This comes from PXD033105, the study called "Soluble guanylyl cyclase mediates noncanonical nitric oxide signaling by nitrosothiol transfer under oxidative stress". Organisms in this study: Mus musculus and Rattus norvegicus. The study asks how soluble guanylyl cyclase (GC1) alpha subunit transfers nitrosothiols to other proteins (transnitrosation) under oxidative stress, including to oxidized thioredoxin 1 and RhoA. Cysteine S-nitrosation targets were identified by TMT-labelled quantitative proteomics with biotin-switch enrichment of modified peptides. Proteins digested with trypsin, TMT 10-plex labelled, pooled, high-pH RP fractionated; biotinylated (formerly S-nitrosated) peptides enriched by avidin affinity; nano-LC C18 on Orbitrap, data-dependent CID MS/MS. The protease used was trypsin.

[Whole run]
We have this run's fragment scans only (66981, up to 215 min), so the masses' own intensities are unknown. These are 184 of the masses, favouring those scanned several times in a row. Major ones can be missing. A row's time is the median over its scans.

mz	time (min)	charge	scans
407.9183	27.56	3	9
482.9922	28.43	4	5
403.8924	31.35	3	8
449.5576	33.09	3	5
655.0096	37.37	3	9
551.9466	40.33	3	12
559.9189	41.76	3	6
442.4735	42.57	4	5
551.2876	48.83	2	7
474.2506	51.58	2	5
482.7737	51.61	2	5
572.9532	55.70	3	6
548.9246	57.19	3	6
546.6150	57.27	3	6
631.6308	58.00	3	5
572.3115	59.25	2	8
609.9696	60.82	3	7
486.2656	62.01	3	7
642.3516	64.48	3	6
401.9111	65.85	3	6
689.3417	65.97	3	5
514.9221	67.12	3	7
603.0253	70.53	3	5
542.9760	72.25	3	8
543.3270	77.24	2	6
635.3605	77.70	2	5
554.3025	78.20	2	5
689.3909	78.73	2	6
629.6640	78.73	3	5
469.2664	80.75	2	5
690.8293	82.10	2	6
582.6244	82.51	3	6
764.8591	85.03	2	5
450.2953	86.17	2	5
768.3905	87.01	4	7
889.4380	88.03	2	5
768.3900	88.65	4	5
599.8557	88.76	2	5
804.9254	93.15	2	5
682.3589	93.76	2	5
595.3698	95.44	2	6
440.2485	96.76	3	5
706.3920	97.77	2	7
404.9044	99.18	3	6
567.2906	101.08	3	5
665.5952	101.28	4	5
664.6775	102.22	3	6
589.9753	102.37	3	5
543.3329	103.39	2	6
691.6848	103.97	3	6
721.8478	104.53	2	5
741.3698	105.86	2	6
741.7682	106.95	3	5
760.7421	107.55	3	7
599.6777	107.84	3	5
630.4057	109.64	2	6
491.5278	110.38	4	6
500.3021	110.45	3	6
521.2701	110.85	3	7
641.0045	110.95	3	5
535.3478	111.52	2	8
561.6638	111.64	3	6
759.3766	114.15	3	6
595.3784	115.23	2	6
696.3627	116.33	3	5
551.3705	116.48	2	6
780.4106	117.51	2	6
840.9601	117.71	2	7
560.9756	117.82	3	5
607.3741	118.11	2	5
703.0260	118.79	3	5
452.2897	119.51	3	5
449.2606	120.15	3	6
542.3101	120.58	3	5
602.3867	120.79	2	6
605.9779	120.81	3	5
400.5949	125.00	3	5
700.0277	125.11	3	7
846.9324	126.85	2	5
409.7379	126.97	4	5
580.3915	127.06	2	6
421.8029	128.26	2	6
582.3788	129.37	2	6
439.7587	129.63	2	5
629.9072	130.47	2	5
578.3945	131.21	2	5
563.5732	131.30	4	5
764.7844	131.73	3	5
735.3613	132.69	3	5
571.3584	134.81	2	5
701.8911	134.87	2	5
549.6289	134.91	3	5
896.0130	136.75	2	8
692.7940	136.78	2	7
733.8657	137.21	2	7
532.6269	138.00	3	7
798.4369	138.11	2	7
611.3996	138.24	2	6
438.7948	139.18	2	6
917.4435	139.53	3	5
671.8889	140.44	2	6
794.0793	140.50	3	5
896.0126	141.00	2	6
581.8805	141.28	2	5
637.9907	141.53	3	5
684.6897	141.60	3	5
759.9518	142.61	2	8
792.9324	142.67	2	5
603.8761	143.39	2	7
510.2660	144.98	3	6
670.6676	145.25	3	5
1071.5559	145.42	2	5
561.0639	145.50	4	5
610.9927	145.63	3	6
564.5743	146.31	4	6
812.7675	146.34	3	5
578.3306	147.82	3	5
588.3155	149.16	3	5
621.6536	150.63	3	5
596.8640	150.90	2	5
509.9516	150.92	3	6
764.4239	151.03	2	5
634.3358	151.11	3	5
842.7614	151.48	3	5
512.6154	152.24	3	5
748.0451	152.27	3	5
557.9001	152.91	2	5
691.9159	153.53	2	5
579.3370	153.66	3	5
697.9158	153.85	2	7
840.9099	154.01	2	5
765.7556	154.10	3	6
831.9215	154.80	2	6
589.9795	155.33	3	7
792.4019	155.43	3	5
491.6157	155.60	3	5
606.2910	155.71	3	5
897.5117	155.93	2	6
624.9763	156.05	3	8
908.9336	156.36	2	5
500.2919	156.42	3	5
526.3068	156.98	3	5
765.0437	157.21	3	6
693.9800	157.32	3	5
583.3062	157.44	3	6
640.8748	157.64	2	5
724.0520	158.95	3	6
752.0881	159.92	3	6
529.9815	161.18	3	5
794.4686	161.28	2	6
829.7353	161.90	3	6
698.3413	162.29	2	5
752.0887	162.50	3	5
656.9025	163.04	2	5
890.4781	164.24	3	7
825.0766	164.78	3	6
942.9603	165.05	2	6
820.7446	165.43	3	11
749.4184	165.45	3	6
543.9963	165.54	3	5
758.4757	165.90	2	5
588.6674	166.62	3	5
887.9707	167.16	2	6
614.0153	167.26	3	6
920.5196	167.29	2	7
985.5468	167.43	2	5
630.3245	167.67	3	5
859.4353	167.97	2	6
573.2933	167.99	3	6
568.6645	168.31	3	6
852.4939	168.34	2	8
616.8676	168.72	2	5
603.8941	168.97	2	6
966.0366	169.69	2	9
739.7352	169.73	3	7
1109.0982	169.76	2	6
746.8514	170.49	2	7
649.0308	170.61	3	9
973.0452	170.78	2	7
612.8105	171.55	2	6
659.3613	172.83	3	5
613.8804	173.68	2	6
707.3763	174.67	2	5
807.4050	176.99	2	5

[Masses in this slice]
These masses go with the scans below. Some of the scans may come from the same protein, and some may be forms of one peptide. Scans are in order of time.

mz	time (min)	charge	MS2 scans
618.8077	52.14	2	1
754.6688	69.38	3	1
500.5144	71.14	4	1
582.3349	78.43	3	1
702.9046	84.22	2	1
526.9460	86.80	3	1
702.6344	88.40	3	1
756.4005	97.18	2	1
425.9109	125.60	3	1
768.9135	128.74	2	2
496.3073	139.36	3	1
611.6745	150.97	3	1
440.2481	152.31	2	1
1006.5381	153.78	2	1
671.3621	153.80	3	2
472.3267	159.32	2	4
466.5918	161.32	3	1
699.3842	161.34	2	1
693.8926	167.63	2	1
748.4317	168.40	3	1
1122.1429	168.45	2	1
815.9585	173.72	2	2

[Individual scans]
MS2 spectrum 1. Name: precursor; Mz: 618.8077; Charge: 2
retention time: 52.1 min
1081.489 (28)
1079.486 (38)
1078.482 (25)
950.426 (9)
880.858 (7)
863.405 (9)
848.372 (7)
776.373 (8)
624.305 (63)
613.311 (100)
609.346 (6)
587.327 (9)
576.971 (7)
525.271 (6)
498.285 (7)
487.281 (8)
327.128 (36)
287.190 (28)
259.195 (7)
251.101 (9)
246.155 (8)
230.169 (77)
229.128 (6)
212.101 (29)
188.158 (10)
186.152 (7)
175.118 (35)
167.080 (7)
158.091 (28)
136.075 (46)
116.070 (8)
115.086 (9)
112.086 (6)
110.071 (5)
Ranked matches:
* (+229.16)-GPNDYSQAR (confidence 0.99)
From: Melanoma-associated antigen D1 (Maged1, Q9ES73, Rattus norvegicus)
Peaks accounted for:
1081.489 (28) "?"
1079.486 (38) "?"
1078.482 (25) "?"
950.426 (9) "y(8)"
880.858 (7) "?"
863.405 (9) "b(6)"
848.372 (7) "?"
776.373 (8) "b(5)"
624.305 (63) "y(5)"
613.311 (100) "b(4)"
609.346 (6) "?"
587.327 (9) "?"
576.971 (7) "?"
525.271 (6) "?"
498.285 (7) "b(3)"
487.281 (8) "?"
327.128 (36) "internal PND"
287.190 (28) "b(1)"
259.195 (7) "a(1)"
251.101 (9) "internal YS"
246.155 (8) "y(2)"
230.169 (77) "intact tag"
229.128 (6) "y(2)-17"
212.101 (29) "internal PN"
188.158 (10) "?"
186.152 (7) "?"
175.118 (35) "y(1)"
167.080 (7) "?"
158.091 (28) "y(1)-17"
136.075 (46) "imm. Y"
116.070 (8) "?"
115.086 (9) "?"
112.086 (6) "imm. R-17"
110.071 (5) "?"

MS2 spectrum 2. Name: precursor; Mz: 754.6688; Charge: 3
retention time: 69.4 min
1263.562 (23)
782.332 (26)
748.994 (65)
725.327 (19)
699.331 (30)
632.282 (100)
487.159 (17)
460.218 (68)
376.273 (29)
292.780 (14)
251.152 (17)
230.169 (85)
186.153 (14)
Ranked matches:
* (+229.16)-RDTDSDTQDANDSSC(+45.99)K(+229.16) (confidence 0.90)
From: Disks large-associated protein 4 (Dlgap4, P97839, Rattus norvegicus)
Peaks accounted for:
1263.562 (23) "b(9)"
782.332 (26) "b(12)^2"
748.994 (65) "parent-17^3"
725.327 (19) "?"
699.331 (30) "y(4)"
632.282 (100) "b(9)^2"
487.159 (17) "?"
460.218 (68) "b(6)^2"
376.273 (29) "y(1)"
292.780 (14) "?"
251.152 (17) "b(2)^2"
230.169 (85) "intact tag"
186.153 (14) "?"

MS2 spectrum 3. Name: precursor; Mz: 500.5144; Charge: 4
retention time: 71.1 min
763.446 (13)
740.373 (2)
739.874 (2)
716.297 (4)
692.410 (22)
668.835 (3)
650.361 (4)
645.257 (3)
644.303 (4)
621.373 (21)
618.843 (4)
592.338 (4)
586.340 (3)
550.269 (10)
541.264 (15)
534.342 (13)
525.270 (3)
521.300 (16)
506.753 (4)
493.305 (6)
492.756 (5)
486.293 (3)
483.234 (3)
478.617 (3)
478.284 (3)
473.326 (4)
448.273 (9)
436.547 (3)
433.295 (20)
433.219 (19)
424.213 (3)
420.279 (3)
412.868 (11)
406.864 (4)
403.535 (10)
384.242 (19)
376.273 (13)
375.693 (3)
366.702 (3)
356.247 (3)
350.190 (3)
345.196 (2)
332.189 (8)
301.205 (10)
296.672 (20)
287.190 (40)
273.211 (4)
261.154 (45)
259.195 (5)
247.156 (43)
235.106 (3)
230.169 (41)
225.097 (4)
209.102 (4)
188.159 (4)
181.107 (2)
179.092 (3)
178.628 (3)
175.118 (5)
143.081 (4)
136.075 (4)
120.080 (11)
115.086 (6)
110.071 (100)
Ranked matches:
* (+229.16)-GPHAASDFSHAASTGK(+229.16) (confidence 0.99)
From: Melanoma-associated antigen D1 (Maged1, Q9ES73, Rattus norvegicus)
Peaks accounted for:
763.446 (13) "y(6)"
740.373 (2) "y(13)^2+i"
739.874 (2) "y(13)^2"
716.297 (4) "?"
692.410 (22) "y(5)"
668.835 (3) "y(11)^2"
650.361 (4) "?"
645.257 (3) "?"
644.303 (4) "?"
621.373 (21) "y(4)"
618.843 (4) "?"
592.338 (4) "b(4)"
586.340 (3) "?"
550.269 (10) "b(9)^2"
541.264 (15) "b(9)-18^2"
534.342 (13) "y(3)"
525.270 (3) "?"
521.300 (16) "b(3)"
506.753 (4) "b(8)^2"
493.305 (6) "a(3)"
492.756 (5) "?"
486.293 (3) "?"
483.234 (3) "?"
478.617 (3) "?"
478.284 (3) "?"
473.326 (4) "?"
448.273 (9) "?"
436.547 (3) "b(11)^3"
433.295 (20) "y(2)"
433.219 (19) "b(7)^2"
424.213 (3) "b(7)-18^2"
420.279 (3) "?"
412.868 (11) "b(10)^3"
406.864 (4) "?"
403.535 (10) "?"
384.242 (19) "b(2)"
376.273 (13) "y(1)"
375.693 (3) "?"
366.702 (3) "b(6)-18^2"
356.247 (3) "a(2)"
350.190 (3) "?"
345.196 (2) "?"
332.189 (8) "b(5)^2"
301.205 (10) "?"
296.672 (20) "b(4)^2"
287.190 (40) "b(1)"
273.211 (4) "?"
261.154 (45) "b(3)^2"
259.195 (5) "a(1)"
247.156 (43) "?"
235.106 (3) "internal FS"
230.169 (41) "intact tag"
225.097 (4) "internal SH"
209.102 (4) "internal HA"
188.159 (4) "?"
181.107 (2) "internal HA-28"
179.092 (3) "?"
178.628 (3) "?"
175.118 (5) "?"
143.081 (4) "internal AA"
136.075 (4) "?"
120.080 (11) "imm. F"
115.086 (6) "internal AA-28"
110.071 (100) "imm. H"

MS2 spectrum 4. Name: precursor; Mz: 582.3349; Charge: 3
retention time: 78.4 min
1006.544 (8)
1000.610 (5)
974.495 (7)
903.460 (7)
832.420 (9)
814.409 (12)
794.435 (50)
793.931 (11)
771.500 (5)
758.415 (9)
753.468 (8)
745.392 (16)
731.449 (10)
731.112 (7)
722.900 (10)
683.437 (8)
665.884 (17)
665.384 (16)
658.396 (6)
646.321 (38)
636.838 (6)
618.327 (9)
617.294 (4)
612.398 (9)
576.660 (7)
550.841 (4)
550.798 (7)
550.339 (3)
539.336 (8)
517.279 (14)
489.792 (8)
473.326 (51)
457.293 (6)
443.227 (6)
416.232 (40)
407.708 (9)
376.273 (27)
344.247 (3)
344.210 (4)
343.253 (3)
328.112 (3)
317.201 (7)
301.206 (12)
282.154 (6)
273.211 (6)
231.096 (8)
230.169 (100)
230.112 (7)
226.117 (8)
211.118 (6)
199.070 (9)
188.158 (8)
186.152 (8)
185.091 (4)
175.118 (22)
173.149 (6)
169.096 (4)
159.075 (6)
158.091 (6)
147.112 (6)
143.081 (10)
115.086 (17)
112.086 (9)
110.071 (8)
Ranked matches:
* (+229.16)-ADTEVSAAAARPK(+229.16) (confidence 0.99)
From: Melanoma-associated antigen D1 (Maged1, Q9ES73, Rattus norvegicus)
Peaks accounted for:
1006.544 (8) "?"
1000.610 (5) "y(8)"
974.495 (7) "b(8)"
903.460 (7) "b(7)"
832.420 (9) "b(6)"
814.409 (12) "b(6)-18"
794.435 (50) "?"
793.931 (11) "?"
771.500 (5) "y(5)"
758.415 (9) "?"
753.468 (8) "?"
745.392 (16) "b(5)"
731.449 (10) "?"
731.112 (7) "?"
722.900 (10) "y(12)^2"
683.437 (8) "y(4)-17"
665.884 (17) "y(11)^2+i"
665.384 (16) "y(11)^2"
658.396 (6) "?"
646.321 (38) "b(4)"
636.838 (6) "b(11)^2"
618.327 (9) "a(4)"
617.294 (4) "?"
612.398 (9) "y(3)-17"
576.660 (7) "parent-17^3"
550.841 (4) "y(9)^2+i"
550.798 (7) "?"
550.339 (3) "y(9)^2"
539.336 (8) "?"
517.279 (14) "b(3)"
489.792 (8) "?"
473.326 (51) "y(2)"
457.293 (6) "y(7)^2"
443.227 (6) "?"
416.232 (40) "b(2)"
407.708 (9) "?"
376.273 (27) "y(1)"
344.247 (3) "?"
344.210 (4) "?"
343.253 (3) "?"
328.112 (3) "?"
317.201 (7) "?"
301.206 (12) "b(1)"
282.154 (6) "?"
273.211 (6) "a(1)"
231.096 (8) "internal TE"
230.169 (100) "intact tag"
230.112 (7) "internal SAA"
226.117 (8) "?"
211.118 (6) "?"
199.070 (9) "?"
188.158 (8) "?"
186.152 (8) "?"
185.091 (4) "?"
175.118 (22) "?"
173.149 (6) "?"
169.096 (4) "?"
159.075 (6) "internal SA"
158.091 (6) "?"
147.112 (6) "?"
143.081 (10) "internal AA"
115.086 (17) "internal AA-28"
112.086 (9) "imm. R-17"
110.071 (8) "?"

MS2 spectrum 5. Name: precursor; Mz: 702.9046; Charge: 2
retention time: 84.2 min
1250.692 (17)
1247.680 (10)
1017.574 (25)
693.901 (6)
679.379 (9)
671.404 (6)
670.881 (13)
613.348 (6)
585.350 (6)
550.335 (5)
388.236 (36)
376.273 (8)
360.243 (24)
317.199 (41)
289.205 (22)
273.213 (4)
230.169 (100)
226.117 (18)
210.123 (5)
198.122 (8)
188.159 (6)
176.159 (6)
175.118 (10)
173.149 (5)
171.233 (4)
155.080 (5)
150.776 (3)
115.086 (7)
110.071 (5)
Ranked matches:
* (+229.16)-SAPQIESSK(+229.16) (confidence 0.99)
From: WAS/WASL-interacting protein family member 3 (Wipf3, Q9Z0G8, Rattus norvegicus)
Peaks accounted for:
1250.692 (17) "?"
1247.680 (10) "?"
1017.574 (25) "y(7)"
693.901 (6) "parent-18^2"
679.379 (9) "y(4)"
671.404 (6) "?"
670.881 (13) "?"
613.348 (6) "b(4)"
585.350 (6) "a(4)"
550.335 (5) "y(3)"
388.236 (36) "b(2)"
376.273 (8) "y(1)"
360.243 (24) "a(2)"
317.199 (41) "b(1)"
289.205 (22) "a(1)"
273.213 (4) "?"
230.169 (100) "intact tag"
226.117 (18) "internal PQ"
210.123 (5) "?"
198.122 (8) "internal PQ-28"
188.159 (6) "?"
176.159 (6) "?"
175.118 (10) "?"
173.149 (5) "?"
171.233 (4) "?"
155.080 (5) "?"
150.776 (3) "?"
115.086 (7) "?"
110.071 (5) "?"

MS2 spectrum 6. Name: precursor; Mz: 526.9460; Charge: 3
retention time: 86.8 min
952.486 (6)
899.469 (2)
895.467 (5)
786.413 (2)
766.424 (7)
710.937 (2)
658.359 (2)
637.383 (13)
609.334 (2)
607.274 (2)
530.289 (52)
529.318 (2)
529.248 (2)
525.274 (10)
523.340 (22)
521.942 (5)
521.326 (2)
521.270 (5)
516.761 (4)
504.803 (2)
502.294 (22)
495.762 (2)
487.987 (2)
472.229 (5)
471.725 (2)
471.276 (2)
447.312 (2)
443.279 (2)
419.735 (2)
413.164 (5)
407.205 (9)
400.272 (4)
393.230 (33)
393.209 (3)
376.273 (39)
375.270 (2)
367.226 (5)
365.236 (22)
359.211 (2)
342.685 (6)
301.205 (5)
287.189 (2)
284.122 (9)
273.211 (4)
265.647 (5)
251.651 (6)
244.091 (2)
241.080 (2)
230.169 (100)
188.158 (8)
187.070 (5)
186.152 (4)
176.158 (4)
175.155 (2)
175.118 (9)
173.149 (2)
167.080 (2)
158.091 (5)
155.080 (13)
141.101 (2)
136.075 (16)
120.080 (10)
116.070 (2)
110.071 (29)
Ranked matches:
* (+229.16)-YHPGEENFK(+229.16) (confidence 0.99)
From: Zinc fingers and homeoboxes protein 1 (Zhx1, Q8R515, Rattus norvegicus)
Peaks accounted for:
952.486 (6) "y(6)"
899.469 (2) "?"
895.467 (5) "y(5)"
786.413 (2) "?"
766.424 (7) "y(4)"
710.937 (2) "?"
658.359 (2) "?"
637.383 (13) "y(3)"
609.334 (2) "b(3)-18"
607.274 (2) "?"
530.289 (52) "b(2)"
529.318 (2) "?"
529.248 (2) "?"
525.274 (10) "y(7)^2"
523.340 (22) "y(2)"
521.942 (5) "?"
521.326 (2) "?"
521.270 (5) "parent-17^3"
516.761 (4) "y(7)-17^2"
504.803 (2) "?"
502.294 (22) "a(2)"
495.762 (2) "?"
487.987 (2) "?"
472.229 (5) "?"
471.725 (2) "b(6)^2"
471.276 (2) "?"
447.312 (2) "?"
443.279 (2) "?"
419.735 (2) "?"
413.164 (5) "internal PGEE"
407.205 (9) "b(5)^2"
400.272 (4) "?"
393.230 (33) "b(1)"
393.209 (3) "?"
376.273 (39) "y(1)"
375.270 (2) "?"
367.226 (5) "?"
365.236 (22) "a(1)"
359.211 (2) "?"
342.685 (6) "b(4)^2"
301.205 (5) "?"
287.189 (2) "?"
284.122 (9) "internal PGE"
273.211 (4) "?"
265.647 (5) "b(2)^2"
251.651 (6) "?"
244.091 (2) "internal EN"
241.080 (2) "?"
230.169 (100) "intact tag"
188.158 (8) "?"
187.070 (5) "internal GE"
186.152 (4) "?"
176.158 (4) "?"
175.155 (2) "?"
175.118 (9) "?"
173.149 (2) "?"
167.080 (2) "?"
158.091 (5) "?"
155.080 (13) "internal PG"
141.101 (2) "?"
136.075 (16) "imm. Y"
120.080 (10) "imm. F"
116.070 (2) "?"
110.071 (29) "imm. H"

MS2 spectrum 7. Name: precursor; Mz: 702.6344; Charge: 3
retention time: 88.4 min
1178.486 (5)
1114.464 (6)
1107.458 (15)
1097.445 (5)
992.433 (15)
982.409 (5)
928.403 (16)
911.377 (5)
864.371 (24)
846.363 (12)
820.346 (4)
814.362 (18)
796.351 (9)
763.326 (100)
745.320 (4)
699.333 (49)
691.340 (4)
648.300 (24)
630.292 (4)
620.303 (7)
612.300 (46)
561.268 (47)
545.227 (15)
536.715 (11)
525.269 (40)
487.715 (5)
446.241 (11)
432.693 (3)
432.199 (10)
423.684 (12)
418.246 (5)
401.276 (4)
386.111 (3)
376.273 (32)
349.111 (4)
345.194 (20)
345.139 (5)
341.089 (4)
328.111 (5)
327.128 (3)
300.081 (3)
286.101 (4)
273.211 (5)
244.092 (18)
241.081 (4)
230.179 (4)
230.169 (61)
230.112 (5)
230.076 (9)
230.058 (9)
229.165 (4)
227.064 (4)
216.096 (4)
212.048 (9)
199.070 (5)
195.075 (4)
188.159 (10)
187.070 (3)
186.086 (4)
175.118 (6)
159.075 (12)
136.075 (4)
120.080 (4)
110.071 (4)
Compared with scan 2, the neutral mass is about 156.10 Da lighter. Recurring here: that scan's y(1) and y(4). Moved by the same mass: scan 2's b(9) to 1107.458 (b(8) here).
Ranked matches:
* (+229.16)-DTDSDTQDANDSSC(+45.99)K(+229.16) (confidence 0.99)
From: Disks large-associated protein 4 (Dlgap4, P97839, Rattus norvegicus)
Peaks accounted for:
1178.486 (5) "b(9)"
1114.464 (6) "y(8)"
1107.458 (15) "b(8)"
1097.445 (5) "y(8)-17"
992.433 (15) "b(7)"
982.409 (5) "y(7)-17"
928.403 (16) "y(6)"
911.377 (5) "y(6)-17"
864.371 (24) "b(6)"
846.363 (12) "b(6)-18"
820.346 (4) "?"
814.362 (18) "y(5)"
796.351 (9) "y(5)-18"
763.326 (100) "b(5)"
745.320 (4) "b(5)-18"
699.333 (49) "y(4)"
691.340 (4) "?"
648.300 (24) "b(4)"
630.292 (4) "b(4)-18"
620.303 (7) "a(4)"
612.300 (46) "y(3)"
561.268 (47) "b(3)"
545.227 (15) "?"
536.715 (11) "?"
525.269 (40) "y(2)"
487.715 (5) "?"
446.241 (11) "b(2)"
432.693 (3) "?"
432.199 (10) "?"
423.684 (12) "?"
418.246 (5) "a(2)"
401.276 (4) "?"
386.111 (3) "?"
376.273 (32) "y(1)"
349.111 (4) "?"
345.194 (20) "b(1)"
345.139 (5) "internal DTQ"
341.089 (4) "?"
328.111 (5) "?"
327.128 (3) "internal DTQ-18"
300.081 (3) "?"
286.101 (4) "?"
273.211 (5) "?"
244.092 (18) "internal QD"
241.081 (4) "?"
230.179 (4) "?"
230.169 (61) "intact tag"
230.112 (5) "internal TQ"
230.076 (9) "internal ND"
230.058 (9) "?"
229.165 (4) "?"
227.064 (4) "?"
216.096 (4) "internal QD-28"
212.048 (9) "?"
199.070 (5) "?"
195.075 (4) "?"
188.159 (10) "?"
187.070 (3) "internal DA"
186.086 (4) "internal AN"
175.118 (6) "?"
159.075 (12) "internal DA-28"
136.075 (4) "?"
120.080 (4) "?"
110.071 (4) "?"

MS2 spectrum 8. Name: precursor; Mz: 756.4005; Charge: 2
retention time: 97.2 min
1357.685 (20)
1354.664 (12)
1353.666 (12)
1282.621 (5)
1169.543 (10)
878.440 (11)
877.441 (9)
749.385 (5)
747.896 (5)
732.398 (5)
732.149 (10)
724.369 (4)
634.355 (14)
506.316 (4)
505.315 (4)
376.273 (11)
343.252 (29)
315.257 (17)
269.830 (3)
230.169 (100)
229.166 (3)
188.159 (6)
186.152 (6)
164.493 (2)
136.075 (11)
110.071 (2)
Ranked matches:
* (+229.16)-IYEQDEEK(+229.16) (confidence 0.99)
From: Glyoxalase domain-containing protein 4 (Glod4, Q5I0D1, Rattus norvegicus)
Peaks accounted for:
1357.685 (20) "?"
1354.664 (12) "?"
1353.666 (12) "?"
1282.621 (5) "?"
1169.543 (10) "y(7)"
878.440 (11) "b(5)"
877.441 (9) "y(5)"
749.385 (5) "y(4)"
747.896 (5) "?"
732.398 (5) "?"
732.149 (10) "?"
724.369 (4) "?"
634.355 (14) "y(3)"
506.316 (4) "b(2)"
505.315 (4) "y(2)"
376.273 (11) "y(1)"
343.252 (29) "b(1)"
315.257 (17) "a(1)"
269.830 (3) "?"
230.169 (100) "intact tag"
229.166 (3) "?"
188.159 (6) "?"
186.152 (6) "?"
164.493 (2) "?"
136.075 (11) "imm. Y"
110.071 (2) "?"

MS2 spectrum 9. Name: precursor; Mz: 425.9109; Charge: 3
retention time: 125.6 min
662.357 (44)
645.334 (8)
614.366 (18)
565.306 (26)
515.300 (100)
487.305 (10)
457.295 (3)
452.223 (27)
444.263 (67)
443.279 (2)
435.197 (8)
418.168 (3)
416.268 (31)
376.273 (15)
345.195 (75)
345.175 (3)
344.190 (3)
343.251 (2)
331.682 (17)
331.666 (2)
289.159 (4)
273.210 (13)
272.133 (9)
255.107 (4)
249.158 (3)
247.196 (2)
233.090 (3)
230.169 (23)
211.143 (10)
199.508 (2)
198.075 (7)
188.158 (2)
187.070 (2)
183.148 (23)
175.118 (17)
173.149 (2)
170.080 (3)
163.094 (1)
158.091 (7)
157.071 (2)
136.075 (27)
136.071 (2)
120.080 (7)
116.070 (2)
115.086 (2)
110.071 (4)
Ranked matches:
* (+229.16)-DVLGM(+15.99)QVLR (confidence 0.70)
From: Glyoxalase domain-containing protein 4 (Glod4, Q5I0D1, Rattus norvegicus), if the peptide is right
Peaks accounted for:
662.357 (44) "y(5)"
645.334 (8) "y(5)-17"
614.366 (18) "b(4)"
565.306 (26) "?"
515.300 (100) "?"
487.305 (10) "?"
457.295 (3) "?"
452.223 (27) "?"
444.263 (67) "b(2)"
443.279 (2) "?"
435.197 (8) "?"
418.168 (3) "?"
416.268 (31) "a(2)"
376.273 (15) "?"
345.195 (75) "b(1)"
345.175 (3) "?"
344.190 (3) "?"
343.251 (2) "?"
331.682 (17) "y(5)^2"
331.666 (2) "?"
289.159 (4) "?"
273.210 (13) "?"
272.133 (9) "?"
255.107 (4) "?"
249.158 (3) "?"
247.196 (2) "?"
233.090 (3) "?"
230.169 (23) "intact tag"
211.143 (10) "?"
199.508 (2) "?"
198.075 (7) "?"
188.158 (2) "?"
187.070 (2) "?"
183.148 (23) "?"
175.118 (17) "y(1)"
173.149 (2) "?"
170.080 (3) "?"
163.094 (1) "?"
158.091 (7) "y(1)-17"
157.071 (2) "?"
136.075 (27) "?"
136.071 (2) "?"
120.080 (7) "?"
116.070 (2) "?"
115.086 (2) "?"
110.071 (4) "?"

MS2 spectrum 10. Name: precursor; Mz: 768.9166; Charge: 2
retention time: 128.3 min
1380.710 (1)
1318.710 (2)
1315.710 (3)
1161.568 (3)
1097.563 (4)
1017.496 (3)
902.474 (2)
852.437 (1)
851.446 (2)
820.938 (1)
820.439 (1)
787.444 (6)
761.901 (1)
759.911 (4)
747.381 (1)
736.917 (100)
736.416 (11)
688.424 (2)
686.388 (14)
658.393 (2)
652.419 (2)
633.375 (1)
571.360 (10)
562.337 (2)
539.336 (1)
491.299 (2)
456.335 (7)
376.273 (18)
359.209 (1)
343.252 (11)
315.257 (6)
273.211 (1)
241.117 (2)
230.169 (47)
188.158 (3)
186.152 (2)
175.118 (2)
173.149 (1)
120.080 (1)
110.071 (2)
Ranked matches:
* (+229.16)-LLDDAM(+15.99)AADK(+229.16) (confidence 0.99)
From: Glyoxalase domain-containing protein 4 (Glod4, Q5I0D1, Rattus norvegicus)
Peaks accounted for:
1380.710 (1) "?"
1318.710 (2) "?"
1315.710 (3) "?"
1161.568 (3) "b(9)"
1097.563 (4) "b(9)-64"
1017.496 (3) "y(8)-64"
902.474 (2) "y(7)-64"
852.437 (1) "?"
851.446 (2) "y(6)"
820.938 (1) "?"
820.439 (1) "?"
787.444 (6) "y(6)-64"
761.901 (1) "?"
759.911 (4) "parent-18^2"
747.381 (1) "?"
736.917 (100) "parent-64^2"
736.416 (11) "?"
688.424 (2) "?"
686.388 (14) "b(4)"
658.393 (2) "a(4)"
652.419 (2) "?"
633.375 (1) "y(4)"
571.360 (10) "b(3)"
562.337 (2) "y(3)"
539.336 (1) "?"
491.299 (2) "y(2)"
456.335 (7) "b(2)"
376.273 (18) "y(1)"
359.209 (1) "?"
343.252 (11) "b(1)"
315.257 (6) "a(1)"
273.211 (1) "?"
241.117 (2) "?"
230.169 (47) "intact tag"
188.158 (3) "?"
186.152 (2) "?"
175.118 (2) "?"
173.149 (1) "?"
120.080 (1) "?"
110.071 (2) "?"

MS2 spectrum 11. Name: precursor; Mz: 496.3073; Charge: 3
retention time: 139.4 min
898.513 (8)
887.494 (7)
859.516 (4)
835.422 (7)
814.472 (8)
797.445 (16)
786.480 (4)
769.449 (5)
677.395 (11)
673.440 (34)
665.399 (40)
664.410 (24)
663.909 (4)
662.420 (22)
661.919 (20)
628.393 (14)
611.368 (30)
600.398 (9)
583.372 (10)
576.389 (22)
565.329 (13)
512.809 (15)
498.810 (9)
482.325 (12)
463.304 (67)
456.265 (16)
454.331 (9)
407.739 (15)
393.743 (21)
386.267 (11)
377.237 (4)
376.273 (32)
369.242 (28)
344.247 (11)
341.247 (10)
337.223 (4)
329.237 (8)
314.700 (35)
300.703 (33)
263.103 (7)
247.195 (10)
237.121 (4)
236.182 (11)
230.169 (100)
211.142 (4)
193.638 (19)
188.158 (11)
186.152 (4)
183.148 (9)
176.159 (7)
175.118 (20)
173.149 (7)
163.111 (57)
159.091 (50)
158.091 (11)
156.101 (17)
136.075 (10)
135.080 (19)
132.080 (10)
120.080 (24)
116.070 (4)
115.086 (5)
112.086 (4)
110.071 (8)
Ranked matches:
* (+229.16)-RLEWPLSK(+229.16) (confidence 0.99)
From: Glyoxalase domain-containing protein 4 (Glod4, Q5I0D1, Rattus norvegicus)
Peaks accounted for:
898.513 (8) "?"
887.494 (7) "?"
859.516 (4) "y(5)"
835.422 (7) "?"
814.472 (8) "b(4)"
797.445 (16) "b(4)-17"
786.480 (4) "a(4)"
769.449 (5) "?"
677.395 (11) "?"
673.440 (34) "y(4)"
665.399 (40) "?"
664.410 (24) "?"
663.909 (4) "?"
662.420 (22) "?"
661.919 (20) "?"
628.393 (14) "b(3)"
611.368 (30) "b(3)-17"
600.398 (9) "a(3)"
583.372 (10) "?"
576.389 (22) "y(3)"
565.329 (13) "?"
512.809 (15) "b(6)^2"
498.810 (9) "?"
482.325 (12) "b(2)-17"
463.304 (67) "y(2)"
456.265 (16) "b(5)^2"
454.331 (9) "?"
407.739 (15) "b(4)^2"
393.743 (21) "?"
386.267 (11) "b(1)"
377.237 (4) "?"
376.273 (32) "y(1)"
369.242 (28) "?"
344.247 (11) "?"
341.247 (10) "?"
337.223 (4) "y(4)^2"
329.237 (8) "?"
314.700 (35) "b(3)^2"
300.703 (33) "?"
263.103 (7) "?"
247.195 (10) "?"
237.121 (4) "?"
236.182 (11) "?"
230.169 (100) "intact tag"
211.142 (4) "?"
193.638 (19) "b(1)^2"
188.158 (11) "?"
186.152 (4) "?"
183.148 (9) "?"
176.159 (7) "?"
175.118 (20) "?"
173.149 (7) "?"
163.111 (57) "?"
159.091 (50) "imm. W"
158.091 (11) "?"
156.101 (17) "?"
136.075 (10) "?"
135.080 (19) "?"
132.080 (10) "?"
120.080 (24) "?"
116.070 (4) "?"
115.086 (5) "?"
112.086 (4) "imm. R-17"
110.071 (8) "?"

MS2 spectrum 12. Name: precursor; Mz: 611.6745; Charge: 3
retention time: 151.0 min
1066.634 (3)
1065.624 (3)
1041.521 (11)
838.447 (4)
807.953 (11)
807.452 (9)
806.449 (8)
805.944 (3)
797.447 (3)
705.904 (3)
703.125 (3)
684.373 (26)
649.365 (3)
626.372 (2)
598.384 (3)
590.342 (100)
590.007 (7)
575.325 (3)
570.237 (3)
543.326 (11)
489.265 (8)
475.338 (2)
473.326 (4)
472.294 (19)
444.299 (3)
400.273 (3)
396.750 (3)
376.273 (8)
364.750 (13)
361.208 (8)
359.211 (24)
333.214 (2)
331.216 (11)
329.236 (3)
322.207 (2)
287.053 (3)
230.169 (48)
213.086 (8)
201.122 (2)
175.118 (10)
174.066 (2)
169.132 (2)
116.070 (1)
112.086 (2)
Ranked matches:
* (+229.16)-ELPDLEDLM(+15.99)K(+229.16)R (confidence 0.99)
From: Glyoxalase domain-containing protein 4 (Glod4, Q5I0D1, Rattus norvegicus)
Peaks accounted for:
1066.634 (3) "?"
1065.624 (3) "?"
1041.521 (11) "b(7)"
838.447 (4) "?"
807.953 (11) "?"
807.452 (9) "?"
806.449 (8) "?"
805.944 (3) "?"
797.447 (3) "?"
705.904 (3) "?"
703.125 (3) "?"
684.373 (26) "b(4)"
649.365 (3) "?"
626.372 (2) "?"
598.384 (3) "?"
590.342 (100) "parent-64^3"
590.007 (7) "?"
575.325 (3) "y(7)^2"
570.237 (3) "internal PDLED"
543.326 (11) "y(7)-64^2"
489.265 (8) "?"
475.338 (2) "?"
473.326 (4) "?"
472.294 (19) "b(2)"
444.299 (3) "a(2)"
400.273 (3) "?"
396.750 (3) "y(4)^2"
376.273 (8) "?"
364.750 (13) "y(4)-64^2"
361.208 (8) "?"
359.211 (24) "b(1)"
333.214 (2) "?"
331.216 (11) "a(1)"
329.236 (3) "?"
322.207 (2) "?"
287.053 (3) "?"
230.169 (48) "intact tag"
213.086 (8) "?"
201.122 (2) "?"
175.118 (10) "y(1)"
174.066 (2) "?"
169.132 (2) "?"
116.070 (1) "?"
112.086 (2) "imm. R-17"

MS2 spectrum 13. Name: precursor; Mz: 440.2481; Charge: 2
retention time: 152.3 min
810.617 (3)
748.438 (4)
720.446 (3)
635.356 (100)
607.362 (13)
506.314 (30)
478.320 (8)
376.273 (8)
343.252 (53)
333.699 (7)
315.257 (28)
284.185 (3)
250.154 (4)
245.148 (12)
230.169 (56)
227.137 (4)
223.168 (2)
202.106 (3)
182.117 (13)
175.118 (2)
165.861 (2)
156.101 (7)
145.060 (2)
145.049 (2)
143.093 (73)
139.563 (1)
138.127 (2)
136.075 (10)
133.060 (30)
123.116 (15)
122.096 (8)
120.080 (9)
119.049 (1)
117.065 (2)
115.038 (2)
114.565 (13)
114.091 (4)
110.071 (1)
Ranked matches: not identified

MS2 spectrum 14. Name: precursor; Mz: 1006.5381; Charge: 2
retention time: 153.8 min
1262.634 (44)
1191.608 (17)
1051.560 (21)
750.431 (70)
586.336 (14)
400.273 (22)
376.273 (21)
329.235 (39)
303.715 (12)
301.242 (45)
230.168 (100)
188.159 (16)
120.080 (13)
Ranked matches:
* (+229.16)-VAEGVFETEAPGGYK(+229.16) (confidence 0.99)
From: Glyoxalase domain-containing protein 4 (Glod4, Q5I0D1, Rattus norvegicus)
Peaks accounted for:
1262.634 (44) "b(10)"
1191.608 (17) "b(9)"
1051.560 (21) "y(8)"
750.431 (70) "y(5)"
586.336 (14) "b(4)"
400.273 (22) "b(2)"
376.273 (21) "y(1)"
329.235 (39) "b(1)"
303.715 (12) "?"
301.242 (45) "a(1)"
230.168 (100) "intact tag"
188.159 (16) "?"
120.080 (13) "imm. F"

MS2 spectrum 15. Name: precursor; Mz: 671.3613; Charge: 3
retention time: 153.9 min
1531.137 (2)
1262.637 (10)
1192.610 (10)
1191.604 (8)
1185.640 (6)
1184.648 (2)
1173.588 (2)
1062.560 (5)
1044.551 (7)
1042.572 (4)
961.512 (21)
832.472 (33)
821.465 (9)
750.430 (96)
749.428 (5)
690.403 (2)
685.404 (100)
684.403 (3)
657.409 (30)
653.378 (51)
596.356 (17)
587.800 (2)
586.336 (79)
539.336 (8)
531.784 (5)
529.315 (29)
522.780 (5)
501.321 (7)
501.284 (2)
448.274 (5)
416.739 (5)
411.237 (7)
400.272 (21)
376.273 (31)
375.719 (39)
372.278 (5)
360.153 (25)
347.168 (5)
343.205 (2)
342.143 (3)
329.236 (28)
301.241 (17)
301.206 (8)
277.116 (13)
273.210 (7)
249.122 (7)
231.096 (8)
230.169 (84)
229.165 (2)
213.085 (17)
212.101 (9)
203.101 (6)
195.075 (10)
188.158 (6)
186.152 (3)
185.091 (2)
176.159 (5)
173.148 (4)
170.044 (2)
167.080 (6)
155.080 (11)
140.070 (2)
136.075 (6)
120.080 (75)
Same neutral mass as scan 14, in a different charge state and at about the same time. Shared peaks include that scan's b(1), b(2), b(4), b(9), b(10), y(1) and y(5).
Ranked matches:
* (+229.16)-VAEGVFETEAPGGYK(+229.16) (confidence 0.99)
From: Glyoxalase domain-containing protein 4 (Glod4, Q5I0D1, Rattus norvegicus)
Peaks accounted for:
1531.137 (2) "?"
1262.637 (10) "b(10)"
1192.610 (10) "b(9)+i"
1191.604 (8) "b(9)"
1185.640 (6) "?"
1184.648 (2) "?"
1173.588 (2) "b(9)-18"
1062.560 (5) "b(8)"
1044.551 (7) "b(8)-18"
1042.572 (4) "?"
961.512 (21) "b(7)"
832.472 (33) "b(6)"
821.465 (9) "y(6)"
750.430 (96) "y(5)"
749.428 (5) "?"
690.403 (2) "?"
685.404 (100) "b(5)"
684.403 (3) "?"
657.409 (30) "a(5)"
653.378 (51) "y(4)"
596.356 (17) "y(3)"
587.800 (2) "?"
586.336 (79) "b(4)"
539.336 (8) "y(2)"
531.784 (5) "?"
529.315 (29) "b(3)"
522.780 (5) "?"
501.321 (7) "a(3)"
501.284 (2) "?"
448.274 (5) "?"
416.739 (5) "?"
411.237 (7) "y(6)^2"
400.272 (21) "b(2)"
376.273 (31) "y(1)"
375.719 (39) "y(5)^2"
372.278 (5) "a(2)"
360.153 (25) "?"
347.168 (5) "?"
343.205 (2) "?"
342.143 (3) "?"
329.236 (28) "b(1)"
301.241 (17) "a(1)"
301.206 (8) "?"
277.116 (13) "internal FE"
273.210 (7) "?"
249.122 (7) "internal FE-28"
231.096 (8) "internal ET"
230.169 (84) "intact tag"
229.165 (2) "?"
213.085 (17) "internal ET-18"
212.101 (9) "internal PGG"
203.101 (6) "internal ET-28"
195.075 (10) "?"
188.158 (6) "?"
186.152 (3) "?"
185.091 (2) "?"
176.159 (5) "?"
173.148 (4) "?"
170.044 (2) "?"
167.080 (6) "?"
155.080 (11) "internal PG"
140.070 (2) "?"
136.075 (6) "imm. Y"
120.080 (75) "imm. F"

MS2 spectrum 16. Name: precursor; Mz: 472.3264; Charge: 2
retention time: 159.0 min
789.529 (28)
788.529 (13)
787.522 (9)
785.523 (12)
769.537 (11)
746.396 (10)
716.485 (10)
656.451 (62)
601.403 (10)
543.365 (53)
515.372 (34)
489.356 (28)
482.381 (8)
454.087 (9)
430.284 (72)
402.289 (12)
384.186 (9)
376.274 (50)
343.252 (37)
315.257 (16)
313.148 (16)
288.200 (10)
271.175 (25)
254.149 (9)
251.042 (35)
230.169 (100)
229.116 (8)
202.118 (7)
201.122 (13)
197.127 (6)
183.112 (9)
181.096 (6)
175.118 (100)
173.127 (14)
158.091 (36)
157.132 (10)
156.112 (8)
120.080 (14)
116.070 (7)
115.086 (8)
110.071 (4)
Ranked matches: unassigned

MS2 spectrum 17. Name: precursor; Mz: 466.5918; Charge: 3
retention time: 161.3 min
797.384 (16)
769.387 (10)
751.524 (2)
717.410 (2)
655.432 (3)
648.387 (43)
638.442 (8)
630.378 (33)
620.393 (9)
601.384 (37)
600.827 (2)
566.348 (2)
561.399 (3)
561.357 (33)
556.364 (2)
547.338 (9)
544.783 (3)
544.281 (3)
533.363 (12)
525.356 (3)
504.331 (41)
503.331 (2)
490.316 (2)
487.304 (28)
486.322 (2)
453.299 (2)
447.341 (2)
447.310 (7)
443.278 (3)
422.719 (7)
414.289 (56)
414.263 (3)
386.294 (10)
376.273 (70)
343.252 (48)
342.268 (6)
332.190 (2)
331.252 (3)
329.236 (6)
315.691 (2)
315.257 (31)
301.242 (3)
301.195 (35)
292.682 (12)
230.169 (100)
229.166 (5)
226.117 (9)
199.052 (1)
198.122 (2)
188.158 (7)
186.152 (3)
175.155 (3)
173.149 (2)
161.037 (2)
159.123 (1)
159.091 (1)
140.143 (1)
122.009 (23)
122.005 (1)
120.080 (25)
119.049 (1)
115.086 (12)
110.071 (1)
Ranked matches:
* (+229.16)-IAFSC(+45.99)PQK(+229.16) (confidence 0.99)
From: Glyoxalase domain-containing protein 4 (Glod4, Q5I0D1, Rattus norvegicus)
Peaks accounted for:
797.384 (16) "b(5)"
769.387 (10) "a(5)"
751.524 (2) "?"
717.410 (2) "?"
655.432 (3) "?"
648.387 (43) "b(4)"
638.442 (8) "?"
630.378 (33) "b(4)-18"
620.393 (9) "a(4)"
601.384 (37) "y(3)"
600.827 (2) "?"
566.348 (2) "?"
561.399 (3) "?"
561.357 (33) "b(3)"
556.364 (2) "?"
547.338 (9) "?"
544.783 (3) "?"
544.281 (3) "?"
533.363 (12) "a(3)"
525.356 (3) "?"
504.331 (41) "y(2)"
503.331 (2) "?"
490.316 (2) "?"
487.304 (28) "y(2)-17"
486.322 (2) "y(2)-18"
453.299 (2) "?"
447.341 (2) "?"
447.310 (7) "?"
443.278 (3) "?"
422.719 (7) "?"
414.289 (56) "b(2)"
414.263 (3) "?"
386.294 (10) "a(2)"
376.273 (70) "y(1)"
343.252 (48) "b(1)"
342.268 (6) "?"
332.190 (2) "?"
331.252 (3) "?"
329.236 (6) "?"
315.691 (2) "?"
315.257 (31) "a(1)"
301.242 (3) "?"
301.195 (35) "y(3)^2"
292.682 (12) "y(3)-17^2"
230.169 (100) "intact tag"
229.166 (5) "?"
226.117 (9) "internal PQ"
199.052 (1) "?"
198.122 (2) "internal PQ-28"
188.158 (7) "?"
186.152 (3) "?"
175.155 (3) "?"
173.149 (2) "?"
161.037 (2) "?"
159.123 (1) "?"
159.091 (1) "?"
140.143 (1) "?"
122.009 (23) "?"
122.005 (1) "?"
120.080 (25) "imm. F"
119.049 (1) "?"
115.086 (12) "?"
110.071 (1) "?"

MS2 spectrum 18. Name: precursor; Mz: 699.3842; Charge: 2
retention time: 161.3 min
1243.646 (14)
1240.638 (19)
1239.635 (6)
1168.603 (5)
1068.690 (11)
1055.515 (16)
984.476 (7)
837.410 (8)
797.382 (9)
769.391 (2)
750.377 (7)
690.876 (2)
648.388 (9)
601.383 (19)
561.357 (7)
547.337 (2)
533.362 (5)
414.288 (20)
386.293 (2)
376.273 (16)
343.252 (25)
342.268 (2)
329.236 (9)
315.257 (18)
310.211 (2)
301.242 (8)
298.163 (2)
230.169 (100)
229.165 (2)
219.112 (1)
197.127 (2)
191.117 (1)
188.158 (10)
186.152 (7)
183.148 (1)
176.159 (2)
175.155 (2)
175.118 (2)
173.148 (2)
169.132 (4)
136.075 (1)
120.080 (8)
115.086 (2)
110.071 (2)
Same neutral mass as scan 17, in a different charge state and at about the same time. Shared peaks include that scan's b(1), b(2), b(3), b(4), b(5), y(1) and y(3).
Ranked matches:
* (+229.16)-IAFSC(+45.99)PQK(+229.16) (confidence 0.99)
From: Glyoxalase domain-containing protein 4 (Glod4, Q5I0D1, Rattus norvegicus)
Peaks accounted for:
1243.646 (14) "?"
1240.638 (19) "?"
1239.635 (6) "?"
1168.603 (5) "?"
1068.690 (11) "?"
1055.515 (16) "y(7)"
984.476 (7) "y(6)"
837.410 (8) "y(5)"
797.382 (9) "b(5)"
769.391 (2) "a(5)"
750.377 (7) "y(4)"
690.876 (2) "parent-17^2"
648.388 (9) "b(4)"
601.383 (19) "y(3)"
561.357 (7) "b(3)"
547.337 (2) "?"
533.362 (5) "a(3)"
414.288 (20) "b(2)"
386.293 (2) "a(2)"
376.273 (16) "y(1)"
343.252 (25) "b(1)"
342.268 (2) "?"
329.236 (9) "?"
315.257 (18) "a(1)"
310.211 (2) "?"
301.242 (8) "?"
298.163 (2) "?"
230.169 (100) "intact tag"
229.165 (2) "?"
219.112 (1) "internal AF"
197.127 (2) "?"
191.117 (1) "internal AF-28"
188.158 (10) "?"
186.152 (7) "?"
183.148 (1) "?"
176.159 (2) "?"
175.155 (2) "?"
175.118 (2) "?"
173.148 (2) "?"
169.132 (4) "?"
136.075 (1) "?"
120.080 (8) "imm. F"
115.086 (2) "?"
110.071 (2) "?"

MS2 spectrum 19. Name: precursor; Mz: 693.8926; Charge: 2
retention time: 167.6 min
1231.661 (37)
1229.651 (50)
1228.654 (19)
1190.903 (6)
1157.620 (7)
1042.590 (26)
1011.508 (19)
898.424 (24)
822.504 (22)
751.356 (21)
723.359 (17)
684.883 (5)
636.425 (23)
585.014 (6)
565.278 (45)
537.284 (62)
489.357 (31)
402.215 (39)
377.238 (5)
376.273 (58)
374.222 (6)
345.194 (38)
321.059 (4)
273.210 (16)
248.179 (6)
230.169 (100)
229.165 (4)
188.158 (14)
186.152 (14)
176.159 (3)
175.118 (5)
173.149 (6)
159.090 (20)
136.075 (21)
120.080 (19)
Ranked matches:
* (+229.16)-DGYWFLK(+229.16) (confidence 0.99)
From: Disks large-associated protein 4 (Dlgap4, P97839, Rattus norvegicus)
Peaks accounted for:
1231.661 (37) "?"
1229.651 (50) "?"
1228.654 (19) "?"
1190.903 (6) "?"
1157.620 (7) "?"
1042.590 (26) "y(6)"
1011.508 (19) "b(6)"
898.424 (24) "b(5)"
822.504 (22) "y(4)"
751.356 (21) "b(4)"
723.359 (17) "a(4)"
684.883 (5) "parent-18^2"
636.425 (23) "y(3)"
585.014 (6) "?"
565.278 (45) "b(3)"
537.284 (62) "a(3)"
489.357 (31) "y(2)"
402.215 (39) "b(2)"
377.238 (5) "?"
376.273 (58) "y(1)"
374.222 (6) "a(2)"
345.194 (38) "b(1)"
321.059 (4) "?"
273.210 (16) "?"
248.179 (6) "?"
230.169 (100) "intact tag"
229.165 (4) "?"
188.158 (14) "?"
186.152 (14) "?"
176.159 (3) "?"
175.118 (5) "?"
173.149 (6) "?"
159.090 (20) "imm. W"
136.075 (21) "imm. Y"
120.080 (19) "imm. F"

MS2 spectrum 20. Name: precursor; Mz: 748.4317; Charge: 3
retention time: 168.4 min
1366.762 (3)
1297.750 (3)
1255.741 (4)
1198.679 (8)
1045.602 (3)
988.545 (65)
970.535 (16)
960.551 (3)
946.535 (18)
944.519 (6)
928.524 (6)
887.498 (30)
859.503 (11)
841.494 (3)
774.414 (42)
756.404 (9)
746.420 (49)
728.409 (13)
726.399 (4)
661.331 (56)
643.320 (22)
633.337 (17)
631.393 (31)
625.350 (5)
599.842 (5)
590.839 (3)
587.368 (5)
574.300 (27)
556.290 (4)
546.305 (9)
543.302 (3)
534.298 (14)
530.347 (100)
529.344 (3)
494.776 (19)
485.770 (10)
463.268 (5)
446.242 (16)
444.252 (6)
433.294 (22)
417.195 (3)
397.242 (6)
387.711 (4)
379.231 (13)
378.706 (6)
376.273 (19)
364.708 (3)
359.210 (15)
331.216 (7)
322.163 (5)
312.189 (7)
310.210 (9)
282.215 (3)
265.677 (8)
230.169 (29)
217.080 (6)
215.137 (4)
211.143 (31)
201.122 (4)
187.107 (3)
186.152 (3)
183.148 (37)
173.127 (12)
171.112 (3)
Ranked matches:
* (+229.16)-ESQSILTPLVSLDTPGK(+229.16) (confidence 0.99)
From: Glyoxalase domain-containing protein 4 (Glod4, Q5I0D1, Rattus norvegicus)
Peaks accounted for:
1366.762 (3) "b(11)-18"
1297.750 (3) "b(10)"
1255.741 (4) "y(10)"
1198.679 (8) "b(9)"
1045.602 (3) "y(8)"
988.545 (65) "b(7)"
970.535 (16) "b(7)-18"
960.551 (3) "a(7)"
946.535 (18) "y(7)"
944.519 (6) "?"
928.524 (6) "y(7)-18"
887.498 (30) "b(6)"
859.503 (11) "y(6)"
841.494 (3) "y(6)-18"
774.414 (42) "b(5)"
756.404 (9) "b(5)-18"
746.420 (49) "y(5)"
728.409 (13) "y(5)-18"
726.399 (4) "?"
661.331 (56) "b(4)"
643.320 (22) "b(4)-18"
633.337 (17) "a(4)"
631.393 (31) "y(4)"
625.350 (5) "internal PLVSLD"
599.842 (5) "?"
590.839 (3) "?"
587.368 (5) "?"
574.300 (27) "b(3)"
556.290 (4) "b(3)-18"
546.305 (9) "a(3)"
543.302 (3) "?"
534.298 (14) "?"
530.347 (100) "y(3)"
529.344 (3) "?"
494.776 (19) "?"
485.770 (10) "?"
463.268 (5) "?"
446.242 (16) "b(2)"
444.252 (6) "?"
433.294 (22) "y(2)"
417.195 (3) "internal SLDT"
397.242 (6) "internal PLVS"
387.711 (4) "?"
379.231 (13) "?"
378.706 (6) "?"
376.273 (19) "y(1)"
364.708 (3) "y(5)-18^2"
359.210 (15) "b(1)"
331.216 (7) "a(1)"
322.163 (5) "?"
312.189 (7) "internal LTP"
310.210 (9) "internal PLV"
282.215 (3) "?"
265.677 (8) "y(3)^2"
230.169 (29) "intact tag"
217.080 (6) "internal DT"
215.137 (4) "internal LT"
211.143 (31) "internal PL"
201.122 (4) "internal SI"
187.107 (3) "internal VS"
186.152 (3) "?"
183.148 (37) "internal PL-28"
173.127 (12) "internal SI-28"
171.112 (3) "?"

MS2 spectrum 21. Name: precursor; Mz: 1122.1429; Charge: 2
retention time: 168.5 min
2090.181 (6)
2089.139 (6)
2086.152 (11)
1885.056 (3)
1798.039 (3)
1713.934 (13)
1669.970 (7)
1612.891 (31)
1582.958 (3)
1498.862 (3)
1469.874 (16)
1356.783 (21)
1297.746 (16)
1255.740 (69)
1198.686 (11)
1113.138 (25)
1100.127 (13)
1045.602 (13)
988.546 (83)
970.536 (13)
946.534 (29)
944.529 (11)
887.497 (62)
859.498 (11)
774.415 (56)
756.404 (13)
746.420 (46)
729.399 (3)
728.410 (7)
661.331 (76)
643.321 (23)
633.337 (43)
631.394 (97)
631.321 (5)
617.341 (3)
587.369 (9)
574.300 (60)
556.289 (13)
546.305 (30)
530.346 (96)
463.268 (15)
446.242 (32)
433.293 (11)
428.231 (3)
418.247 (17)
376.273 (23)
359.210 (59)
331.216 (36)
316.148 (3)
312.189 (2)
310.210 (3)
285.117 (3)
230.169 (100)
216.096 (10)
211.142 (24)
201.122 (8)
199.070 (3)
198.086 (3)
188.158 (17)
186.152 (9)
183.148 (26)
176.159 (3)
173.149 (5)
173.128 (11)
The same neutral mass as scan 20, at another charge and at about the same time. Shared peaks include that scan's y(2), y(3), y(4), y(5), y(6), y(7), y(8) and y(10).
Ranked matches:
* (+229.16)-ESQSILTPLVSLDTPGK(+229.16) (confidence 0.99)
From: Glyoxalase domain-containing protein 4 (Glod4, Q5I0D1, Rattus norvegicus)
Peaks accounted for:
2090.181 (6) "?"
2089.139 (6) "?"
2086.152 (11) "?"
1885.056 (3) "y(16)"
1798.039 (3) "y(15)"
1713.934 (13) "b(14)"
1669.970 (7) "y(14)"
1612.891 (31) "b(13)"
1582.958 (3) "y(13)"
1498.862 (3) "?"
1469.874 (16) "y(12)"
1356.783 (21) "y(11)"
1297.746 (16) "b(10)"
1255.740 (69) "y(10)"
1198.686 (11) "b(9)"
1113.138 (25) "parent-18^2"
1100.127 (13) "?"
1045.602 (13) "y(8)"
988.546 (83) "b(7)"
970.536 (13) "b(7)-18"
946.534 (29) "y(7)"
944.529 (11) "?"
887.497 (62) "b(6)"
859.498 (11) "y(6)"
774.415 (56) "b(5)"
756.404 (13) "b(5)-18"
746.420 (46) "y(5)"
729.399 (3) "y(5)-17"
728.410 (7) "y(5)-18"
661.331 (76) "b(4)"
643.321 (23) "b(4)-18"
633.337 (43) "a(4)"
631.394 (97) "y(4)"
631.321 (5) "?"
617.341 (3) "?"
587.369 (9) "?"
574.300 (60) "b(3)"
556.289 (13) "b(3)-18"
546.305 (30) "a(3)"
530.346 (96) "y(3)"
463.268 (15) "?"
446.242 (32) "b(2)"
433.293 (11) "y(2)"
428.231 (3) "b(2)-18"
418.247 (17) "a(2)"
376.273 (23) "y(1)"
359.210 (59) "b(1)"
331.216 (36) "a(1)"
316.148 (3) "internal SLD"
312.189 (2) "internal LTP"
310.210 (3) "internal PLV"
285.117 (3) "?"
230.169 (100) "intact tag"
216.096 (10) "internal SQ"
211.142 (24) "internal PL"
201.122 (8) "internal SI"
199.070 (3) "?"
198.086 (3) "internal SQ-18"
188.158 (17) "?"
186.152 (9) "?"
183.148 (26) "internal PL-28"
176.159 (3) "?"
173.149 (5) "?"
173.128 (11) "internal SI-28"

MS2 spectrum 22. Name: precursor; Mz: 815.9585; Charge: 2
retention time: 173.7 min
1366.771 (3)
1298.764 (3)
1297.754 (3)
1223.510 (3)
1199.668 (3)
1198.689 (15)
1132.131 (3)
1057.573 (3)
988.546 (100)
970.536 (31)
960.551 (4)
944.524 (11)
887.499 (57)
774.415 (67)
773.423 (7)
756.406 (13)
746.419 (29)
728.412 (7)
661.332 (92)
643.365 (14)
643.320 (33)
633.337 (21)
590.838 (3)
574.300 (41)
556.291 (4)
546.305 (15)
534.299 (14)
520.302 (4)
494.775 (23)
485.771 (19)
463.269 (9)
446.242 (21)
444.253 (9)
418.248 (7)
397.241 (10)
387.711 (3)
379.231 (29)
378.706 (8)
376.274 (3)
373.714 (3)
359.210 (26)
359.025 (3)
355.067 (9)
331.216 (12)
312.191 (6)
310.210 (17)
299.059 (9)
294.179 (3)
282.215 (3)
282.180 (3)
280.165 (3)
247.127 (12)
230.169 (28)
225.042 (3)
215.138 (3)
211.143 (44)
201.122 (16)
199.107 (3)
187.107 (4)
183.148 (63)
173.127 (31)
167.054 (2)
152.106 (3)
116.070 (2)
Relative to scan 21, the neutral mass is about 612.37 Da lighter. The peaks in common include scan 21's b(2), b(3), b(4), b(5), b(6), b(7), b(9) and b(10). Moved by the same mass: that scan's y(6) to 247.127 (y(2) here), y(10) to 643.365 (y(6) here).
Ranked matches:
* (+229.16)-ESQSILTPLVSLD (confidence 0.99)
From: Glyoxalase domain-containing protein 4 (Glod4, Q5I0D1, Rattus norvegicus)
Peaks accounted for:
1366.771 (3) "b(11)-18"
1298.764 (3) "b(10)+i"
1297.754 (3) "b(10)"
1223.510 (3) "?"
1199.668 (3) "?"
1198.689 (15) "b(9)"
1132.131 (3) "?"
1057.573 (3) "?"
988.546 (100) "b(7)"
970.536 (31) "b(7)-18"
960.551 (4) "a(7)"
944.524 (11) "?"
887.499 (57) "b(6)"
774.415 (67) "b(5)"
773.423 (7) "?"
756.406 (13) "b(5)-18"
746.419 (29) "a(5)"
728.412 (7) "?"
661.332 (92) "b(4)"
643.365 (14) "y(6)"
643.320 (33) "b(4)-18"
633.337 (21) "a(4)"
590.838 (3) "?"
574.300 (41) "b(3)"
556.291 (4) "b(3)-18"
546.305 (15) "y(5)"
534.299 (14) "?"
520.302 (4) "?"
494.775 (23) "?"
485.771 (19) "?"
463.269 (9) "?"
446.242 (21) "b(2)"
444.253 (9) "?"
418.248 (7) "a(2)"
397.241 (10) "internal PLVS"
387.711 (3) "?"
379.231 (29) "?"
378.706 (8) "?"
376.274 (3) "?"
373.714 (3) "?"
359.210 (26) "b(1)"
359.025 (3) "?"
355.067 (9) "?"
331.216 (12) "a(1)"
312.191 (6) "internal LTP"
310.210 (17) "internal PLV"
299.059 (9) "?"
294.179 (3) "internal LTP-18"
282.215 (3) "?"
282.180 (3) "?"
280.165 (3) "?"
247.127 (12) "y(2)"
230.169 (28) "intact tag"
225.042 (3) "?"
215.138 (3) "internal LT"
211.143 (44) "internal PL"
201.122 (16) "internal SI"
199.107 (3) "internal TP"
187.107 (4) "internal VS"
183.148 (63) "internal PL-28"
173.127 (31) "internal SI-28"
167.054 (2) "?"
152.106 (3) "?"
116.070 (2) "?"

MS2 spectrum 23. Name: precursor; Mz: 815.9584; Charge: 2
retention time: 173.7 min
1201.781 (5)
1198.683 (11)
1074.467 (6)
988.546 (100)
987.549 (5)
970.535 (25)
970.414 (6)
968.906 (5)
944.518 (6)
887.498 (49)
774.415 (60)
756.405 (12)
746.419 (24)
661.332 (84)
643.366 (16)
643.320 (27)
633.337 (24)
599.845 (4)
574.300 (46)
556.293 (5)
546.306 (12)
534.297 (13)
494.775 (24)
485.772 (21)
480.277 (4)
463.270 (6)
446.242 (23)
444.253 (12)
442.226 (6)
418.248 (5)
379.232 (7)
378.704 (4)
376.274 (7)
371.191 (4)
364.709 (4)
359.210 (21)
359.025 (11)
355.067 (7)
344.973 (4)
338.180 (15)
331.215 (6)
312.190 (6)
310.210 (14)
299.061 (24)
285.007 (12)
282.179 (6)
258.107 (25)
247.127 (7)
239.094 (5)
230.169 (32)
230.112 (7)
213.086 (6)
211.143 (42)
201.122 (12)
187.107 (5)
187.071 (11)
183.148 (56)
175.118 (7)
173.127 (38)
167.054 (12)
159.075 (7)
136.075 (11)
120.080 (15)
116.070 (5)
Same precursor as scan 22 and at about the same time. The peaks in common include scan 22's b(4), b(5), b(6), b(7), b(9), y(2), y(5) and y(6).
Ranked matches:
* (+229.16)-ESQSILTPLVSLD (confidence 0.99)
From: Glyoxalase domain-containing protein 4 (Glod4, Q5I0D1, Rattus norvegicus)
Peaks accounted for:
1201.781 (5) "?"
1198.683 (11) "b(9)"
1074.467 (6) "?"
988.546 (100) "b(7)"
987.549 (5) "?"
970.535 (25) "b(7)-18"
970.414 (6) "?"
968.906 (5) "?"
944.518 (6) "?"
887.498 (49) "b(6)"
774.415 (60) "b(5)"
756.405 (12) "b(5)-18"
746.419 (24) "a(5)"
661.332 (84) "b(4)"
643.366 (16) "y(6)"
643.320 (27) "b(4)-18"
633.337 (24) "a(4)"
599.845 (4) "?"
574.300 (46) "b(3)"
556.293 (5) "b(3)-18"
546.306 (12) "y(5)"
534.297 (13) "?"
494.775 (24) "?"
485.772 (21) "?"
480.277 (4) "?"
463.270 (6) "?"
446.242 (23) "b(2)"
444.253 (12) "?"
442.226 (6) "?"
418.248 (5) "a(2)"
379.232 (7) "?"
378.704 (4) "?"
376.274 (7) "?"
371.191 (4) "?"
364.709 (4) "?"
359.210 (21) "b(1)"
359.025 (11) "?"
355.067 (7) "?"
344.973 (4) "?"
338.180 (15) "?"
331.215 (6) "a(1)"
312.190 (6) "internal LTP"
310.210 (14) "internal PLV"
299.061 (24) "?"
285.007 (12) "?"
282.179 (6) "?"
258.107 (25) "?"
247.127 (7) "y(2)"
239.094 (5) "?"
230.169 (32) "intact tag"
230.112 (7) "?"
213.086 (6) "?"
211.143 (42) "internal PL"
201.122 (12) "internal SI"
187.107 (5) "internal VS"
187.071 (11) "?"
183.148 (56) "internal PL-28"
175.118 (7) "?"
173.127 (38) "internal SI-28"
167.054 (12) "?"
159.075 (7) "?"
136.075 (11) "?"
120.080 (15) "?"
116.070 (5) "?"

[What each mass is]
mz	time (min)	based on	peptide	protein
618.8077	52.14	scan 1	(+229.16)-GPNDYSQAR	Maged1
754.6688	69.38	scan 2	(+229.16)-RDTDSDTQDANDSSC(+45.99)K(+229.16)	Dlgap4
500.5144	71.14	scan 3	(+229.16)-GPHAASDFSHAASTGK(+229.16)	Maged1
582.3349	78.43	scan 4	(+229.16)-ADTEVSAAAARPK(+229.16)	Maged1
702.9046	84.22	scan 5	(+229.16)-SAPQIESSK(+229.16)	Wipf3
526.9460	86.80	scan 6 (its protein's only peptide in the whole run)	(+229.16)-YHPGEENFK(+229.16)	Zhx1 (rests on one peptide)
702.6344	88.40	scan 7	(+229.16)-DTDSDTQDANDSSC(+45.99)K(+229.16)	Dlgap4
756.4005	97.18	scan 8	(+229.16)-IYEQDEEK(+229.16)	Glod4
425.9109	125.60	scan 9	(+229.16)-DVLGM(+15.99)QVLR (uncertain)	Glod4, if the peptide is right
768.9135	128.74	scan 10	(+229.16)-LLDDAM(+15.99)AADK(+229.16)	Glod4
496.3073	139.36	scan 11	(+229.16)-RLEWPLSK(+229.16)	Glod4
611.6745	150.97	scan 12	(+229.16)-ELPDLEDLM(+15.99)K(+229.16)R	Glod4
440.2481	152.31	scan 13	unassigned	-
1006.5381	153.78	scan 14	(+229.16)-VAEGVFETEAPGGYK(+229.16)	Glod4
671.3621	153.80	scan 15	(+229.16)-VAEGVFETEAPGGYK(+229.16)	Glod4
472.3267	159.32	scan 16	unassigned	-
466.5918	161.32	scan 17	(+229.16)-IAFSC(+45.99)PQK(+229.16)	Glod4
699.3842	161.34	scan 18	(+229.16)-IAFSC(+45.99)PQK(+229.16)	Glod4
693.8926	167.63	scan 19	(+229.16)-DGYWFLK(+229.16)	Dlgap4
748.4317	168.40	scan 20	(+229.16)-ESQSILTPLVSLDTPGK(+229.16)	Glod4
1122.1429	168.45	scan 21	(+229.16)-ESQSILTPLVSLDTPGK(+229.16)	Glod4
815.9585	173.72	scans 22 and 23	(+229.16)-ESQSILTPLVSLD	Glod4

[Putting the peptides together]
- Scans 1, 3 and 4: 3 peptides of Melanoma-associated antigen D1 (Maged1, Q9ES73, Rattus norvegicus). These scans cover residues 68-80, 92-100 and 123-138 of its 775 residues.
- Scans 2, 7 and 19: 3 peptides of Disks large-associated protein 4 (Dlgap4, P97839, Rattus norvegicus). These scans cover residues 712-727 and 803-809 of its 992 residues.
- Scans 8, 10, 11, 12, 14, 15, 17, 18, 20, 21, 22 and 23: 8 peptides of Glyoxalase domain-containing protein 4 (Glod4, Q5I0D1, Rattus norvegicus). These scans cover residues 102-124, 163-170, 202-237 and 274-283 of its 298 residues. Scan 9 may belong here too.